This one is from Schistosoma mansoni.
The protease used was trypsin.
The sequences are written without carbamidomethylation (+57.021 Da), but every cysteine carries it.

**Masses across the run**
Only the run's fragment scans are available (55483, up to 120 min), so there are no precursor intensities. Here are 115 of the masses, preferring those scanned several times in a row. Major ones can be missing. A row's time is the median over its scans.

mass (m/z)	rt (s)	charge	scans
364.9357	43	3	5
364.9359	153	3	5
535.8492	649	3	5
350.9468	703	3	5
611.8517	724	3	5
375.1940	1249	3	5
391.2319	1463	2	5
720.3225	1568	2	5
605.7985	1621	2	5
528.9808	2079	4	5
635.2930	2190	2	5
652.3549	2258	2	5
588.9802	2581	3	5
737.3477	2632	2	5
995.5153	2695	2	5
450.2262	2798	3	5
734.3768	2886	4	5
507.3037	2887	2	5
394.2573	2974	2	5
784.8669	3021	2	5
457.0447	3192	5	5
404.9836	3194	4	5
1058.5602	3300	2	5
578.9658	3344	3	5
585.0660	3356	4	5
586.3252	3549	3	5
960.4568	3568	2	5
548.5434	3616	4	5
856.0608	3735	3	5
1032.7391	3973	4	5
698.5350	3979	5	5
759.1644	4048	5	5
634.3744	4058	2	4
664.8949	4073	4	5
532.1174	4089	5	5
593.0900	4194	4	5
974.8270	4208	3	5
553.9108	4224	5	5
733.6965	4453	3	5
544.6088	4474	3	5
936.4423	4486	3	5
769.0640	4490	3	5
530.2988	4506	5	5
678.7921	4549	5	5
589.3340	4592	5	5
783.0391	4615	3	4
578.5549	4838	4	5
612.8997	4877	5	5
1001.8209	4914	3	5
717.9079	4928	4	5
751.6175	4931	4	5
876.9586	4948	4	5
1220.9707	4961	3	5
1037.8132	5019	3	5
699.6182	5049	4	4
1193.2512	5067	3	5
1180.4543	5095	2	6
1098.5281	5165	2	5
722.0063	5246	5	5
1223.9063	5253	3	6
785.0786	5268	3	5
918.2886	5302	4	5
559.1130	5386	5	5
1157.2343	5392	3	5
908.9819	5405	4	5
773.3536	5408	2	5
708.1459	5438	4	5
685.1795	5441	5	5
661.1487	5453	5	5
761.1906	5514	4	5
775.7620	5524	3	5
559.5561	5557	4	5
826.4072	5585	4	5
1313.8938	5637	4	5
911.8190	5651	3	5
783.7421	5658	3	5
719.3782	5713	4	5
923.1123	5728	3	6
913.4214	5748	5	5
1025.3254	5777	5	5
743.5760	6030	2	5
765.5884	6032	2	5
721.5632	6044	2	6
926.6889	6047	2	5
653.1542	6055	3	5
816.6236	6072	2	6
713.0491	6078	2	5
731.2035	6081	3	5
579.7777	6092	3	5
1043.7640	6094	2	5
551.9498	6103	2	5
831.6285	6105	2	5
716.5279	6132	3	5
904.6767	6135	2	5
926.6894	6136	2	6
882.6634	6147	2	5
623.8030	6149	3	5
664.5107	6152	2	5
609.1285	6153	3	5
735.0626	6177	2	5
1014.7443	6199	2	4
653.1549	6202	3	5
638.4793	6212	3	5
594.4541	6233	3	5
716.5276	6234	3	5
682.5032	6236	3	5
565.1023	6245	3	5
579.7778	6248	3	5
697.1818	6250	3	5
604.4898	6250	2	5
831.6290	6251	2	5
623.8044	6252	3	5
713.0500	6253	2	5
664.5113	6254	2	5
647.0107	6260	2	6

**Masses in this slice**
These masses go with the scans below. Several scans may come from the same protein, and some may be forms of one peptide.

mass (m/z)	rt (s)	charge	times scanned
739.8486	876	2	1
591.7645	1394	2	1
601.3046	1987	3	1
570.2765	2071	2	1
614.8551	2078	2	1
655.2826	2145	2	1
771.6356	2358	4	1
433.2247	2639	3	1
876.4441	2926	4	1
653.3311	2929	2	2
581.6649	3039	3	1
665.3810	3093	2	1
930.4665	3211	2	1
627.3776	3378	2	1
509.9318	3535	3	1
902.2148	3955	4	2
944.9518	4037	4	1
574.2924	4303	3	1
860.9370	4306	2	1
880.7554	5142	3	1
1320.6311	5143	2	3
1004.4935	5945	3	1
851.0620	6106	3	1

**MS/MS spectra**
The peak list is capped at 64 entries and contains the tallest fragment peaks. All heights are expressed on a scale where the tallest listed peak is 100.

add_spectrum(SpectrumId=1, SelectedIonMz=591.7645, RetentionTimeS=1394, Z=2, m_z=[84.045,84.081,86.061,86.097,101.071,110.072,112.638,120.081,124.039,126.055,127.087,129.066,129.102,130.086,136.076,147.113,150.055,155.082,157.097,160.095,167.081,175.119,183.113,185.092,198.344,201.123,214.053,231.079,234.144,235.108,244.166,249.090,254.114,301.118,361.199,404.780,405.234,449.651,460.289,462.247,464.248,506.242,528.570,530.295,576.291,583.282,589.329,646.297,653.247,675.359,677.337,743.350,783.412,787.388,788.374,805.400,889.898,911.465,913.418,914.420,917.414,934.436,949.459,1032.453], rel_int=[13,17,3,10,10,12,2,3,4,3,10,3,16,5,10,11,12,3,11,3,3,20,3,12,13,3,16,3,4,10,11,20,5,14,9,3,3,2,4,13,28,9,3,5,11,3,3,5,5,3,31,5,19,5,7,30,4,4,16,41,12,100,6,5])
Fragment annotation:
y1 175.119
y2 361.199
y3 462.247
y4 576.291
y5 677.337
y6 805.400
y7 934.436
b2 249.090
y6-H2O 787.388
y6-NH3 788.374
y7-NH3 917.414
b2-CH4SO 185.092
b2-H2O 231.079
E-H2O immonium 84.045
Q immonium 101.071
Match: TM(ox)EQTNTWR - almost certain, 99%

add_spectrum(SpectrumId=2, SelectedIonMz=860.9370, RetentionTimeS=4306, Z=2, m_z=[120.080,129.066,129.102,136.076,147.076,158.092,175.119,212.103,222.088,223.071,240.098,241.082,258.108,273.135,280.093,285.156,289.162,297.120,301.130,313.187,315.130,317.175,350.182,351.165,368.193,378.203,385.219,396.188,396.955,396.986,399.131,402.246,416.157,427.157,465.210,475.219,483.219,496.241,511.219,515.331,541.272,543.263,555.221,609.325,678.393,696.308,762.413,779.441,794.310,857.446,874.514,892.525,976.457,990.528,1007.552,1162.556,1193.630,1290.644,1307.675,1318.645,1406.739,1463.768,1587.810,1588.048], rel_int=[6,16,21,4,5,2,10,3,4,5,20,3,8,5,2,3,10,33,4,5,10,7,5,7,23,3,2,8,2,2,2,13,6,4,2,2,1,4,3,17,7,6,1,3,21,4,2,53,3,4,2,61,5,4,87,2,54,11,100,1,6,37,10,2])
Fragment annotation:
y1 175.119
y2 289.162
y3 402.246
y4 515.331
y5 678.393
y6 779.441
y7 892.525
y8 1007.552
y9 1193.630
y10 1307.675
y11 1406.739
y12 1463.768
b2 258.108
b3 315.130
y1-NH3 158.092
y3-NH3 385.219
y6-NH3 762.413
y7-H2O 874.514
y8-NH3 990.528
y10-NH3 1290.644
b2-H2O 240.098
b2-NH3 241.082
b3-H2O 297.120
b4-H2O 396.188
b5-NH3 511.219
b6-H2O 696.308
NW-CO internal 273.135
QGV internal 285.156
NW internal 301.130
ITY internal 378.203
NWD internal 416.157
Y immonium 136.076
Match: EQGVNWDITYLLNR - almost certain, 99%

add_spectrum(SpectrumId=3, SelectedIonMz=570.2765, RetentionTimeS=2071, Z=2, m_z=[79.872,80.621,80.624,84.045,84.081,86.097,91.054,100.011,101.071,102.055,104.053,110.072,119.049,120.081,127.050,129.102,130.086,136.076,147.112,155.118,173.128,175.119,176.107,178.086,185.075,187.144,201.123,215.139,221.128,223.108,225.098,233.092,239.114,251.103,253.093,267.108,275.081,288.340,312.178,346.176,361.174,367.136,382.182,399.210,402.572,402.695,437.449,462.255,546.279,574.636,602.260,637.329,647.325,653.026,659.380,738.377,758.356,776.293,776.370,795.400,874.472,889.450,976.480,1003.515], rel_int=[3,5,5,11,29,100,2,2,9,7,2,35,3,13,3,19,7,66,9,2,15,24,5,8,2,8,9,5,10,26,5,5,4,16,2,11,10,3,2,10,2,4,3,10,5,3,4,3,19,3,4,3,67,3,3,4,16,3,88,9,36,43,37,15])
Fragment annotation:
y1 175.119
y2 312.178
y3 399.210
y4 546.279
y5 647.325
y6 776.370
y7 889.450
y8 976.480
b2 251.103
y3-NH3 382.182
y6-H2O 758.356
b2-H2O 233.092
b3-H2O 346.176
a2 223.108
SI-CO internal 173.128
SI internal 201.123
SH internal 225.098
E-H2O immonium 84.045
L/I immonium 86.097
E immonium 102.055
H immonium 110.072
F immonium 120.081
Y immonium 136.076
Match: YSIETFSHR - almost certain, 99%

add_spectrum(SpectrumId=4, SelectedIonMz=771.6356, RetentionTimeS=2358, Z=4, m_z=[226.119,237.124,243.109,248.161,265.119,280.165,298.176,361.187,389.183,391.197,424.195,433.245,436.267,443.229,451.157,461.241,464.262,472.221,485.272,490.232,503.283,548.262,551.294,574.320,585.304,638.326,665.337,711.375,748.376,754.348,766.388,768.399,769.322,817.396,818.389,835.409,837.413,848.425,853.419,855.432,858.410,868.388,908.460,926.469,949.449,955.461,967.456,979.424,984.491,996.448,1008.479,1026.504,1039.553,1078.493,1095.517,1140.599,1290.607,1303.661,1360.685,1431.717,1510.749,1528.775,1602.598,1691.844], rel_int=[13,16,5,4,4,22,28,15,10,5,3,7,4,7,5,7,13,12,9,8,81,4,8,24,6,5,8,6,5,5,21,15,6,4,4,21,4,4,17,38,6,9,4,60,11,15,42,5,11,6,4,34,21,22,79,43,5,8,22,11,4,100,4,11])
Fragment annotation: nothing assigned
Match: no confident match

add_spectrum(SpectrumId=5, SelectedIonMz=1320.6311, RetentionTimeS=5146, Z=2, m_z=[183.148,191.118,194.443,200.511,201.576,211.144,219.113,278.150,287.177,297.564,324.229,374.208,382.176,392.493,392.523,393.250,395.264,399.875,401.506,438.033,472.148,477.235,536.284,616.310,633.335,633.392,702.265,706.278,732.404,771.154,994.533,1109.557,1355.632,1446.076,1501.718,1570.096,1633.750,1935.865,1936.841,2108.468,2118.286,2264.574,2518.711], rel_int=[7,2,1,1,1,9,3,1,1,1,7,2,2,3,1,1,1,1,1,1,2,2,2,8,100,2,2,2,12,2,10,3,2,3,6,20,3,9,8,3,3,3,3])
Fragment annotation:
y4 536.284
y5 633.335
y6 732.404
y8 994.533
y9 1109.557
y12 1501.718
y16 1935.865
b2 219.113
b3 382.176
y5-NH3 616.310
a2 191.118
PL-CO internal 183.148
PL internal 211.144
PLL internal 324.229
YPL internal 374.208
VVPP internal 393.250
DYVV internal 477.235
Match: AFYPLLSTDMFNMDYVVPPTYR - highly likely, 90%

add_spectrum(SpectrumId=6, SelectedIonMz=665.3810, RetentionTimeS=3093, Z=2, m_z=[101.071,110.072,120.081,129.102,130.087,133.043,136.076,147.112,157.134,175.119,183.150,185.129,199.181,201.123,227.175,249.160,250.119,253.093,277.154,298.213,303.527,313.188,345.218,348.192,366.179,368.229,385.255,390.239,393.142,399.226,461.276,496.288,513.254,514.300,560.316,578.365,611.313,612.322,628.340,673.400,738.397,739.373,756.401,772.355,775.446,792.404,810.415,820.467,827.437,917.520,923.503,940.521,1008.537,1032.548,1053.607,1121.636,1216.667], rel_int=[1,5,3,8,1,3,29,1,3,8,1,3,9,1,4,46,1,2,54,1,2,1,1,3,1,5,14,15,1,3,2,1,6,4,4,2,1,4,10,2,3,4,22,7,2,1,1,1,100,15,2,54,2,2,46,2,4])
Fragment annotation:
y1 175.119
y3 385.255
y4 514.300
y5 628.340
y6 756.401
y7 827.437
y8 940.521
y9 1053.607
y10 1216.667
b2 277.154
b3 390.239
y3-NH3 368.229
y4-H2O 496.288
y5-NH3 611.313
y6-NH3 739.373
y7-NH3 810.415
a2 249.160
IA-CO internal 157.134
IA internal 185.129
LI-CO internal 199.181
LI internal 227.175
LIA internal 298.213
IAQ internal 313.188
YLIA internal 461.276
Q immonium 101.071
Y immonium 136.076
Match: LYLIAQNEPLR - almost certain, 99%

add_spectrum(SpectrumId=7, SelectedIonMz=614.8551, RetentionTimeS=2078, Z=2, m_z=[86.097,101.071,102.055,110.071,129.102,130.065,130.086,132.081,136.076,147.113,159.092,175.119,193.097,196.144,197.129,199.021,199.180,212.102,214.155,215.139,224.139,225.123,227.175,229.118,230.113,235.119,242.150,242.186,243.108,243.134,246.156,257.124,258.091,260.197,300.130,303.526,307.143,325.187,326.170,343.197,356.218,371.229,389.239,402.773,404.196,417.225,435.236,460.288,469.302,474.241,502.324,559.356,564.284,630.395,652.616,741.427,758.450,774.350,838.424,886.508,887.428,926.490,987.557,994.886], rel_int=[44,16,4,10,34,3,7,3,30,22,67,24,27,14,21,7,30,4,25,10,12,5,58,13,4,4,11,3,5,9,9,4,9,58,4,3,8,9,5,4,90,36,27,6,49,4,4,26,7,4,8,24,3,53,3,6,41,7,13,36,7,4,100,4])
Fragment annotation:
y1 175.119
y2 246.156
y4 460.288
y5 559.356
y6 630.395
y7 758.450
y8 886.508
y9 987.557
b2 242.150
b3 343.197
y7-NH3 741.427
b2-H2O 224.139
b2-NH3 225.123
b3-H2O 325.187
b3-NH3 326.170
a1 101.071
a2 214.155
L/I immonium 86.097
Match: QLTQQAVTIAR - almost certain, 99%

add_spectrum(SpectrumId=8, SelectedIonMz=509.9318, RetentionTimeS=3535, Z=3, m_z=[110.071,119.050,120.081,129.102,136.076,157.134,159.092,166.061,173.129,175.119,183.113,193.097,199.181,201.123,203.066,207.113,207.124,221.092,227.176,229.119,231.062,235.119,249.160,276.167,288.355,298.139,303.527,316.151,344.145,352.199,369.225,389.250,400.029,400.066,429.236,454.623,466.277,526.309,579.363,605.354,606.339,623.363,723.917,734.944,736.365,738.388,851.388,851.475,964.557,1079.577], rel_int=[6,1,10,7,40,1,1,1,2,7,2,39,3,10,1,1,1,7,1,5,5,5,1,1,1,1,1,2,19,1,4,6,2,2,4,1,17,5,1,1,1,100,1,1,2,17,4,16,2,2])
Fragment annotation:
y1 175.119
y2 276.167
y3 389.250
y4 526.309
y5 623.363
y6 738.388
y7 851.475
y8 964.557
y9 1079.577
b2 221.092
y5-H2O 605.354
y5-NH3 606.339
a2 193.097
II-CO internal 199.181
ID-CO internal 201.123
DD-CO internal 203.066
PH-CO internal 207.124
II internal 227.176
ID internal 229.119
DD internal 231.062
PH internal 235.119
IDD internal 344.145
HLT internal 352.199
H immonium 110.071
Y immonium 136.076
Match: GYIDDIIDPHLTR - almost certain, 99%

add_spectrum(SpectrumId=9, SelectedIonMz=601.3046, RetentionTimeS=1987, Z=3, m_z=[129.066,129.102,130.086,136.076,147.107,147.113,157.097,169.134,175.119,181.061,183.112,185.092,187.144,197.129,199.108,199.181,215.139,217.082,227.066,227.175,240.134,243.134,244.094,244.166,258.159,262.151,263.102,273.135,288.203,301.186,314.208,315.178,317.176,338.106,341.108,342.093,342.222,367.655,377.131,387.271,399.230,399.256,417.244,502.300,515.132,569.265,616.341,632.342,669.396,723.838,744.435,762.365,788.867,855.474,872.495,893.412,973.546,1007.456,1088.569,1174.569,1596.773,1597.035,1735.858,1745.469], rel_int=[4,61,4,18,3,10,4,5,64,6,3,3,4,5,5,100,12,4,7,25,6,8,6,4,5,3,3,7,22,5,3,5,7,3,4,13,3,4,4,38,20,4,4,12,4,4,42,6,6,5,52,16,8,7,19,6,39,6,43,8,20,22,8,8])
Fragment annotation:
y1 175.119
y2 288.203
y3 387.271
y4 502.300
y5 616.341
y6 744.435
y7 872.495
y8 973.546
y9 1088.569
y12^2 723.838
b2 227.175
y7-NH3 855.474
a2 199.181
LE-CO internal 215.139
DT internal 217.082
LE internal 243.134
DQ internal 244.094
Match: LLEDDQDTQKNDVIR - almost certain, 99%

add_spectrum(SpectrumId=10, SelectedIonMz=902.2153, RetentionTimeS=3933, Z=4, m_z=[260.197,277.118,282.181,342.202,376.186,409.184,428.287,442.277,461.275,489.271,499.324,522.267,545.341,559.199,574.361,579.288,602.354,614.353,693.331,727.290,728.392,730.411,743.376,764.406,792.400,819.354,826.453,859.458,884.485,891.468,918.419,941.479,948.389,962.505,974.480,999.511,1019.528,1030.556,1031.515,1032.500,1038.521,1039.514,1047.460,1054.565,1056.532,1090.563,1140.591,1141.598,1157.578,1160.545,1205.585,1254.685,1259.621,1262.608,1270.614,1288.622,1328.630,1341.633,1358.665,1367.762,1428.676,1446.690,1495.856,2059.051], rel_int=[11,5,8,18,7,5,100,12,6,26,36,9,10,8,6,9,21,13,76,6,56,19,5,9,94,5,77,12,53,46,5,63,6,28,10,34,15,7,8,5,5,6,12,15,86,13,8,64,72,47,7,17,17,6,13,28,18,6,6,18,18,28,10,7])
Fragment annotation: nothing assigned
Match: not identified
Part of the spectrum fits: IVEFLQEDGEVSAMTGDGVNDAPALK, charge 3, m/z 902.43; its peaks: y2 260.197, b3 342.202, y4 428.287, b4 489.271, y5 499.324, b5 602.354, y6 614.353, y7 728.392, b6 730.411, b7 859.458, y9 884.485, b8 974.480, y10 999.511, y11 1056.532, y12 1157.578, b10 1160.545, b11 1259.621, y13 1288.622, y15 1446.690

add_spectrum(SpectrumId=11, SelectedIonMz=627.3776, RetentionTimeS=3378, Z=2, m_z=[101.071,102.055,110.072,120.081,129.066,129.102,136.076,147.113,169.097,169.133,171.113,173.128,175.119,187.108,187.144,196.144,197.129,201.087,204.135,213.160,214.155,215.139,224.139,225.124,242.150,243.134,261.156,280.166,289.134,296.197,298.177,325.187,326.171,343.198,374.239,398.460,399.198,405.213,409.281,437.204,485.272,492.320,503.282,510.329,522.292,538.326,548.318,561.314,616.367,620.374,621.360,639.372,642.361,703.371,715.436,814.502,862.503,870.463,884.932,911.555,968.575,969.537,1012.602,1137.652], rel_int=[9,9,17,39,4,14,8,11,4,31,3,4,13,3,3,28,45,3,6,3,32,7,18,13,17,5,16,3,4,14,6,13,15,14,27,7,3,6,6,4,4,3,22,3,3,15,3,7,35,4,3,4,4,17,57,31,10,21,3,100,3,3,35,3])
Fragment annotation:
y1 147.113
y2 204.135
y3 261.156
y4 374.239
y5 503.282
y6 616.367
y7 715.436
y8 814.502
y9 911.555
y10 1012.602
b2 242.150
b3 343.198
y1-H2O 129.102
y2-NH3 187.108
y5-H2O 485.272
b2-H2O 224.139
b2-NH3 225.124
b3-H2O 325.187
b3-NH3 326.171
b5-NH3 522.292
b6-H2O 620.374
b6-NH3 621.360
b8-H2O 862.503
a1 101.071
a2 214.155
PV-CO internal 169.133
LG internal 171.113
LT-CO internal 187.144
PV internal 197.129
VL internal 213.160
LT internal 215.139
LE internal 243.134
TPV-H2O internal 280.166
PVV internal 296.197
TPV internal 298.177
PVVL internal 409.281
PVVLE internal 538.326
E immonium 102.055
Match: QLTPVVLELGGK - almost certain, 99%

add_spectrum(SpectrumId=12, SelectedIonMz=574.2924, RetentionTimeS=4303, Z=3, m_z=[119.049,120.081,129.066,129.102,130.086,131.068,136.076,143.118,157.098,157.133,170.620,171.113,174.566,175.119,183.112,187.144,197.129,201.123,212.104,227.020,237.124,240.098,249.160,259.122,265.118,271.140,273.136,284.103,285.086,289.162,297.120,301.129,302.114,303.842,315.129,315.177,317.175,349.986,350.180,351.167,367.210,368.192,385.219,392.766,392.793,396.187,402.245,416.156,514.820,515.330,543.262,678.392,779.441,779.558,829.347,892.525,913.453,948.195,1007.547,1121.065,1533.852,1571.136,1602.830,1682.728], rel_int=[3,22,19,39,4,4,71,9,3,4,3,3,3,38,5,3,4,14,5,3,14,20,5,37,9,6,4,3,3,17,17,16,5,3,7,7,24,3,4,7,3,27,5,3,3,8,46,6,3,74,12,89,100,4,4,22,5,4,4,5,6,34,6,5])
The same neutral mass as scan 2, in a different charge state and at about the same time. Recurring here: scan 2's y1, y2, y3, y4, y5, y6, y7 and y8.
Fragment annotation:
y1 175.119
y2 289.162
y3 402.245
y4 515.330
y5 678.392
y6 779.441
y7 892.525
y8 1007.547
b3 315.129
b7 829.347
y3-NH3 385.219
b2-H2O 240.098
b3-H2O 297.120
b4-H2O 396.187
GV-CO internal 129.102
GV internal 157.098
TY-CO internal 237.124
TY internal 265.118
GVN internal 271.140
NW-CO internal 273.136
NW internal 301.129
WD internal 302.114
NWD internal 416.156
Y immonium 136.076
Match: EQGVNWDITYLLNR - almost certain, 99%

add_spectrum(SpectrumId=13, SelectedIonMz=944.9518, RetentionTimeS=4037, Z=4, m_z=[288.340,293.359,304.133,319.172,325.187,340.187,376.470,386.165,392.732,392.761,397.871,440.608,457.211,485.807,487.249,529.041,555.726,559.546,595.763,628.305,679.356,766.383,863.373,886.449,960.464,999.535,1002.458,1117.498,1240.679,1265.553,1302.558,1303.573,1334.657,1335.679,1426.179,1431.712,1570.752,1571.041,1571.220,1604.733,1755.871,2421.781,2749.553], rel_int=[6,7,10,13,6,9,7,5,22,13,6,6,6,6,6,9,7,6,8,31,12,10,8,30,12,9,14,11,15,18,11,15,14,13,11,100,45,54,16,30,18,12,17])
Fragment annotation:
y6 679.356
y7 766.383
y9 960.464
y13 1334.657
y14 1431.712
b3 304.133
IPN internal 325.187
Match: MATSSGAIMMNDCSVHTLIPNIPFGGIGHSGIGNYR via the M+1 peak - about even, 55%

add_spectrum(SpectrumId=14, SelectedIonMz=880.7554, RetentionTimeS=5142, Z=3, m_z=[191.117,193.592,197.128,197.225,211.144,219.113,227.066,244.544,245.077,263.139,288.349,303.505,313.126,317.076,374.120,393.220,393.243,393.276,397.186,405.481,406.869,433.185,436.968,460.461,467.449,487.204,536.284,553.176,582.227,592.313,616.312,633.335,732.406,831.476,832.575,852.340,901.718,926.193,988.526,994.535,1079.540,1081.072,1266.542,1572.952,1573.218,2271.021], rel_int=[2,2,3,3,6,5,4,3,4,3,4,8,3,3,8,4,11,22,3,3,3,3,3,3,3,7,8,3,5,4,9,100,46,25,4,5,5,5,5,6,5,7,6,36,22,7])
Same neutral mass as scan 5, in a different charge state and at about the same time. Recurring here: scan 5's b2, y4, y5, y6 and y8.
Fragment annotation:
y4 536.284
y5 633.335
y6 732.406
y7 831.476
y8 994.535
b2 219.113
b5 592.313
y5-NH3 616.312
a2 191.117
VP internal 197.128
PL internal 211.144
YV internal 263.139
Match: AFYPLLSTDMFNMDYVVPPTYR - highly likely, 90%

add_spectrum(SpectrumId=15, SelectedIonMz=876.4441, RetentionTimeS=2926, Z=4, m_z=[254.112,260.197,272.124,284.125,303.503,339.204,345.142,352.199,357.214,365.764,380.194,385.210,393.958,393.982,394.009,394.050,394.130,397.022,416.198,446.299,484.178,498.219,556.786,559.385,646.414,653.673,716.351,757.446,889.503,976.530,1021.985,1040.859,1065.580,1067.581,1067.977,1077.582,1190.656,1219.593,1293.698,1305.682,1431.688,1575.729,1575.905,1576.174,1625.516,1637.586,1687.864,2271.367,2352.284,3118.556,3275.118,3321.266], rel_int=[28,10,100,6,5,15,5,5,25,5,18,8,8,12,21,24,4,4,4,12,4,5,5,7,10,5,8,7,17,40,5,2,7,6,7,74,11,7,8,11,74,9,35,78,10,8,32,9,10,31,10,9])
Fragment annotation:
y2 260.197
y4 446.299
y5 559.385
y6 646.414
y8 889.503
y9 976.530
y10 1077.582
y11 1190.656
y12 1305.682
y16 1687.864
y31 3118.556
b3 272.124
b4 385.210
y7-NH3 757.446
b3-H2O 254.112
a4 357.214
PGE internal 284.125
AIPG internal 339.204
PGPQ internal 380.194
PGEVD internal 498.219
Match: EAAIPGPQGPPGEKGEKGDPGEVDLTSDQSISVIK - highly likely, 90%

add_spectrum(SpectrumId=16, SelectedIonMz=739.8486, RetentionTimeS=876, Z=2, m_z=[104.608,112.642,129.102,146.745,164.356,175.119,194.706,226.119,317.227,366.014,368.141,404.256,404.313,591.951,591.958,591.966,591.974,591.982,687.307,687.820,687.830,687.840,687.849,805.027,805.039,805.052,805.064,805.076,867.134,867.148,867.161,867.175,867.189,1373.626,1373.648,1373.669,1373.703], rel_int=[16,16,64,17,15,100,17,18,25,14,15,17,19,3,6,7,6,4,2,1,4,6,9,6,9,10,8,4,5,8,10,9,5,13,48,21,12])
Fragment annotation: nothing assigned
Match: no confident match

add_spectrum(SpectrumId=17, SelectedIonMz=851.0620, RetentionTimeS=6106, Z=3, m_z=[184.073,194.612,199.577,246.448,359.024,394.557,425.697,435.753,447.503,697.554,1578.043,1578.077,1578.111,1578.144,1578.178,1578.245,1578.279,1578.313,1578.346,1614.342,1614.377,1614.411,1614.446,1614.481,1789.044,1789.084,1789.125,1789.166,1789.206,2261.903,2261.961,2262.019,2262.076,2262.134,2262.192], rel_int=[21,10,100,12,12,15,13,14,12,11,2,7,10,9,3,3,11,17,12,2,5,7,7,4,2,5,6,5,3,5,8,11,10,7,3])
Fragment annotation: nothing assigned
Match: not identified

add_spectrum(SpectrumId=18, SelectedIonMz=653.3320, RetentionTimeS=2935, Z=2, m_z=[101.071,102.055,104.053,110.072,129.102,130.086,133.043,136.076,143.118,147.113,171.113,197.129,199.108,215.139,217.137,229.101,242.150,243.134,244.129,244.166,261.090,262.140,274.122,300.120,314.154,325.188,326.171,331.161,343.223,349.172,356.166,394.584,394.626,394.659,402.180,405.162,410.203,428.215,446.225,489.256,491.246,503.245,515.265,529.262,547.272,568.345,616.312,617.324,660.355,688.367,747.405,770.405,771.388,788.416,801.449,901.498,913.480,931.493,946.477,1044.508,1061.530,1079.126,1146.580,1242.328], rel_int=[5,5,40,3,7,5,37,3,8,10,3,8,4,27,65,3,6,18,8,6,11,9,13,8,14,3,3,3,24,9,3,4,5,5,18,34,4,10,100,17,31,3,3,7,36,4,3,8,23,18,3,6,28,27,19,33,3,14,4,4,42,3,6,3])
Fragment annotation:
y1 147.113
y2 262.140
y3 349.172
y4 446.225
y5 547.272
y6 660.355
y7 788.416
y8 901.498
y9 1061.530
b3 405.162
y1-H2O 129.102
y1-NH3 130.086
y2-H2O 244.129
y3-H2O 331.161
y4-H2O 428.215
y5-H2O 529.262
y7-H2O 770.405
y7-NH3 771.388
a2 217.137
TP-CO internal 171.113
IT-H2O internal 197.129
TP internal 199.108
IT internal 215.139
IQ internal 242.150
LC internal 274.122
PSD internal 300.120
CIQ internal 402.180
LCIQ internal 515.265
Q immonium 101.071
M immonium 104.053
C(cam) immonium 133.043
Match: MLCIQITPSDK - almost certain, 99%

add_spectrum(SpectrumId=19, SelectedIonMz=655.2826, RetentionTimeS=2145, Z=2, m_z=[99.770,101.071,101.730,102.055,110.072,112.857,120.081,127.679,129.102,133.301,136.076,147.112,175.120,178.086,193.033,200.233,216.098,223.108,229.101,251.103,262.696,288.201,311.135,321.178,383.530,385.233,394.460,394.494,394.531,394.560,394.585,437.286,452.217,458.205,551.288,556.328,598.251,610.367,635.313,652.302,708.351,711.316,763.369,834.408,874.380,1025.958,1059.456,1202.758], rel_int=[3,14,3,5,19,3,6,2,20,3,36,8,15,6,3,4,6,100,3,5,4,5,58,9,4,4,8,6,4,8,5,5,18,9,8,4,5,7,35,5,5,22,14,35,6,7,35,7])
Fragment annotation:
y1 147.112
y3 321.178
y4 452.217
y5 551.288
y6 711.316
y7 874.380
y10 1059.456
b2 251.103
y1-H2O 129.102
a2 223.108
Y immonium 136.076
Match: SYGGAYCVMSSK - almost certain, 99%

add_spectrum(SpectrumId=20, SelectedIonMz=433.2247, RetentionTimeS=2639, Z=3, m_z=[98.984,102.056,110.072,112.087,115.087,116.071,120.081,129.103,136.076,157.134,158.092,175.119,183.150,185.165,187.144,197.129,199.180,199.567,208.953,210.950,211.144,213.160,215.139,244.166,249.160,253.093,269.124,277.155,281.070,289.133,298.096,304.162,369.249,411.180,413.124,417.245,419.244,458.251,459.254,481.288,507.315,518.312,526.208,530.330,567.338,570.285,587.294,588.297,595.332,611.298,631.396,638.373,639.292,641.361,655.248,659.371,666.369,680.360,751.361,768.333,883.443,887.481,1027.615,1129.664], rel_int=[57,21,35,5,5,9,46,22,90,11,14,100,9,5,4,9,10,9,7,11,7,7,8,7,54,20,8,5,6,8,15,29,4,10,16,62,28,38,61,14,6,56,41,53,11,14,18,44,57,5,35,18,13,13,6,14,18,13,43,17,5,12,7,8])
Fragment annotation:
y1 175.119
y2 304.162
y3 417.245
y4 530.330
y5 659.371
y7 887.481
b3 411.180
b4 526.208
b5 639.292
b6 768.333
y1-NH3 158.092
y5-H2O 641.361
a5 611.298
CHD internal 413.124
E immonium 102.056
H immonium 110.072
R-NH3 immonium 112.087
Match: LCHDLELLER - almost certain, 99%

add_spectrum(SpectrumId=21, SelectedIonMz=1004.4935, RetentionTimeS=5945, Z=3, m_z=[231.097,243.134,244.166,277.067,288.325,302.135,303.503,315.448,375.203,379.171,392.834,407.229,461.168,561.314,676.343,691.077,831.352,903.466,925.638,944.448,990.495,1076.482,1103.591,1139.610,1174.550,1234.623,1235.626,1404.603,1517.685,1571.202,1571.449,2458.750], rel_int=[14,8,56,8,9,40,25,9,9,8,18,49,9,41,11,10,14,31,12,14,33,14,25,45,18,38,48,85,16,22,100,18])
Fragment annotation:
y4 561.314
y5 676.343
y7 903.466
y8 990.495
y9 1103.591
y10 1234.623
b2 231.097
b3 302.135
y10 13C 1235.626
Match: TEAIFTDVDTSVGEAQIMLSNIDSWLR - highly likely, 90%

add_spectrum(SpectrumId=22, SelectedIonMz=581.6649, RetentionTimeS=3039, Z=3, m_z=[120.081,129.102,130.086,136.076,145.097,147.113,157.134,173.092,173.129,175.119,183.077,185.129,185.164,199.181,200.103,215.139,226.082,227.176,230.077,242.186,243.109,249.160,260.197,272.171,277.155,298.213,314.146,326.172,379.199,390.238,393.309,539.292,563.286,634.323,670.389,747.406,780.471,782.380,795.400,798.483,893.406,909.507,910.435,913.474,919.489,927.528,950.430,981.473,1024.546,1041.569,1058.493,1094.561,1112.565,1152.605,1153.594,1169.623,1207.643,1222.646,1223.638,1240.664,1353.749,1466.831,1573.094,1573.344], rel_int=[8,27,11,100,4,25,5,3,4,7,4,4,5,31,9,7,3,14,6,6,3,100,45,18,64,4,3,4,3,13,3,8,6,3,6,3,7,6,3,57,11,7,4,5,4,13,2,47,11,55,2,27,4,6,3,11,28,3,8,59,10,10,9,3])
Against scan 6, this peptide measures about 413.23 Da heavier. Shared peaks include that scan's b2 and b3. Moved by the same mass: that scan's y3 to 798.483 (y7 here), y4 to 927.528 (y8 here), y5 to 1041.569 (y9 here), y6 to 1169.623 (y10 here), y7 to 1240.664 (y11 here).
Fragment annotation:
y1 147.113
y2 260.197
y7 798.483
y8 927.528
y9 1041.569
y10 1169.623
y11 1240.664
y12 1353.749
y13 1466.831
b2 277.155
b3 390.238
y1-H2O 129.102
y1-NH3 130.086
y2-H2O 242.186
y7-H2O 780.471
y8-H2O 909.507
y10-NH3 1152.605
y11-H2O 1222.646
y11-NH3 1223.638
b9-H2O 1024.546
a2 249.160
IA-CO internal 157.134
IA internal 185.129
LI-CO internal 199.181
AQ internal 200.103
LI internal 227.176
QN internal 243.109
LIA internal 298.213
AQN internal 314.146
PLRGD internal 539.292
Y immonium 136.076
Match: LYLIAQNEPLRGDLK - almost certain, 99%

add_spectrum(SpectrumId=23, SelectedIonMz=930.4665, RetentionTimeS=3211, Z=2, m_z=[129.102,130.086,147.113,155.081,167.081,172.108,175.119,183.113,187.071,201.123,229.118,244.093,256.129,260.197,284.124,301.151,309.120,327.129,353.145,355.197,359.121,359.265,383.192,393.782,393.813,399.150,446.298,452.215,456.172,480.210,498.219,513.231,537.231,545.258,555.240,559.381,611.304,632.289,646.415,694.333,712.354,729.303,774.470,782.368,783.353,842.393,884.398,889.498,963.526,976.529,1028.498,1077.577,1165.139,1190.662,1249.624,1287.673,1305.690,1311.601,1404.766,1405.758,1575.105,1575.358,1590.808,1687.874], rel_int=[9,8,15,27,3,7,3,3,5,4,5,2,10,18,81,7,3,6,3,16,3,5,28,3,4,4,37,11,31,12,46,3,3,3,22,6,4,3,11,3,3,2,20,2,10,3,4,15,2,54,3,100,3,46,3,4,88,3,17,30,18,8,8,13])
Against scan 15, the neutral mass is about 1642.83 Da lighter. The peaks in common include that scan's y5, y6, y8, y9, y10, y11, y12 and y16.
Fragment annotation:
y1 147.113
y2 260.197
y3 359.265
y4 446.298
y5 559.381
y6 646.415
y7 774.470
y8 889.498
y9 976.529
y10 1077.577
y11 1190.662
y12 1305.690
y13 1404.766
y15 1590.808
y16 1687.874
b4 327.129
b5 456.172
b6 555.240
b8 783.353
b9 884.398
y1-H2O 129.102
y1-NH3 130.086
y12-H2O 1287.673
b4-H2O 309.120
b6-H2O 537.231
PG internal 155.081
SI-H2O internal 183.113
GE internal 187.071
SI internal 201.123
EV internal 229.118
DQ internal 244.093
PGE internal 284.124
PGEV internal 383.192
DPGE internal 399.150
PGEVD internal 498.219
PGEVDL internal 611.304
Match: GDPGEVDLTSDQSISVIK - almost certain, 99%

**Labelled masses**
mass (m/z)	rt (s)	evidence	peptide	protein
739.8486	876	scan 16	unlabelled	-
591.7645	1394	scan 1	TM(ox)EQTNTWR	Endostatin domain-containing protein (A0A3Q0KKZ7)
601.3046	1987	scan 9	LLEDDQDTQKNDVIR	Clu domain-containing protein (A0A5K4FAK0)
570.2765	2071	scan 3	YSIETFSHR	Aldehyde dehydrogenase (A0A3Q0KTF3)
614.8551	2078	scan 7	QLTQQAVTIAR	Clu domain-containing protein (A0A5K4FAK0)
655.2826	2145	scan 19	SYGGAYCVMSSK	Propionyl-CoA carboxylase beta chain, mitochondrial (A0A5K4EW40)
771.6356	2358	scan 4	unlabelled	-
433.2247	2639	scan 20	LCHDLELLER	Propionyl-CoA carboxylase beta chain, mitochondrial (A0A5K4EW40)
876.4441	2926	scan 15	EAAIPGPQGPPGEKGEKGDPGEVDLTSDQSISVIK	Endostatin domain-containing protein (A0A3Q0KKZ7)
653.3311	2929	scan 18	MLCIQITPSDK	Endostatin domain-containing protein (A0A3Q0KKZ7)
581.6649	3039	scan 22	LYLIAQNEPLRGDLK	Endostatin domain-containing protein (A0A3Q0KKZ7)
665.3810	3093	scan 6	LYLIAQNEPLR	Endostatin domain-containing protein (A0A3Q0KKZ7)
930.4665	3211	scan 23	GDPGEVDLTSDQSISVIK	Endostatin domain-containing protein (A0A3Q0KKZ7)
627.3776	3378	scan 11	QLTPVVLELGGK	Aldehyde dehydrogenase (A0A3Q0KTF3)
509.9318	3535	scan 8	GYIDDIIDPHLTR	Propionyl-CoA carboxylase beta chain, mitochondrial (A0A5K4EW40)
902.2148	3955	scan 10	unlabelled	-
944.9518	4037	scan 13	MATSSGAIMMNDCSVHTLIPNIPFGGIGHSGIGNYR via the M+1 peak (uncertain)	Aldehyde dehydrogenase (A0A3Q0KTF3), if the peptide is right
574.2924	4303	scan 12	EQGVNWDITYLLNR	Endostatin domain-containing protein (A0A3Q0KKZ7)
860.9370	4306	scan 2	EQGVNWDITYLLNR	Endostatin domain-containing protein (A0A3Q0KKZ7)
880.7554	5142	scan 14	AFYPLLSTDMFNMDYVVPPTYR	Endostatin domain-containing protein (A0A3Q0KKZ7)
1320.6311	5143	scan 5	AFYPLLSTDMFNMDYVVPPTYR	Endostatin domain-containing protein (A0A3Q0KKZ7)
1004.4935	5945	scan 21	TEAIFTDVDTSVGEAQIMLSNIDSWLR	Aldehyde dehydrogenase (A0A3Q0KTF3)
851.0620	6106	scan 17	unlabelled	-

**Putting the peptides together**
- Scans 1, 2, 5, 6, 12, 14, 15, 18, 22 and 23: 8 peptides of Endostatin domain-containing protein (A0A3Q0KKZ7). These scans cover residues 36-49, 316-350, 452-460, 497-511, 539-560 and 672-682 of its 682 residues.
- Scans 3, 11 and 21: 3 peptides of Aldehyde dehydrogenase (A0A3Q0KTF3). These scans cover residues 58-84, 205-216 and 421-429 of its 473 residues. Scan 13 may belong here too.
- Scans 7 and 9: 2 peptides of Clu domain-containing protein (A0A5K4FAK0). These scans cover residues 706-720 and 1228-1238 of its 1407 residues.
- Scans 8, 19 and 20: 3 peptides of Propionyl-CoA carboxylase beta chain, mitochondrial (A0A5K4EW40). These scans cover residues 429-440, 495-507 and 510-519 of its 534 residues.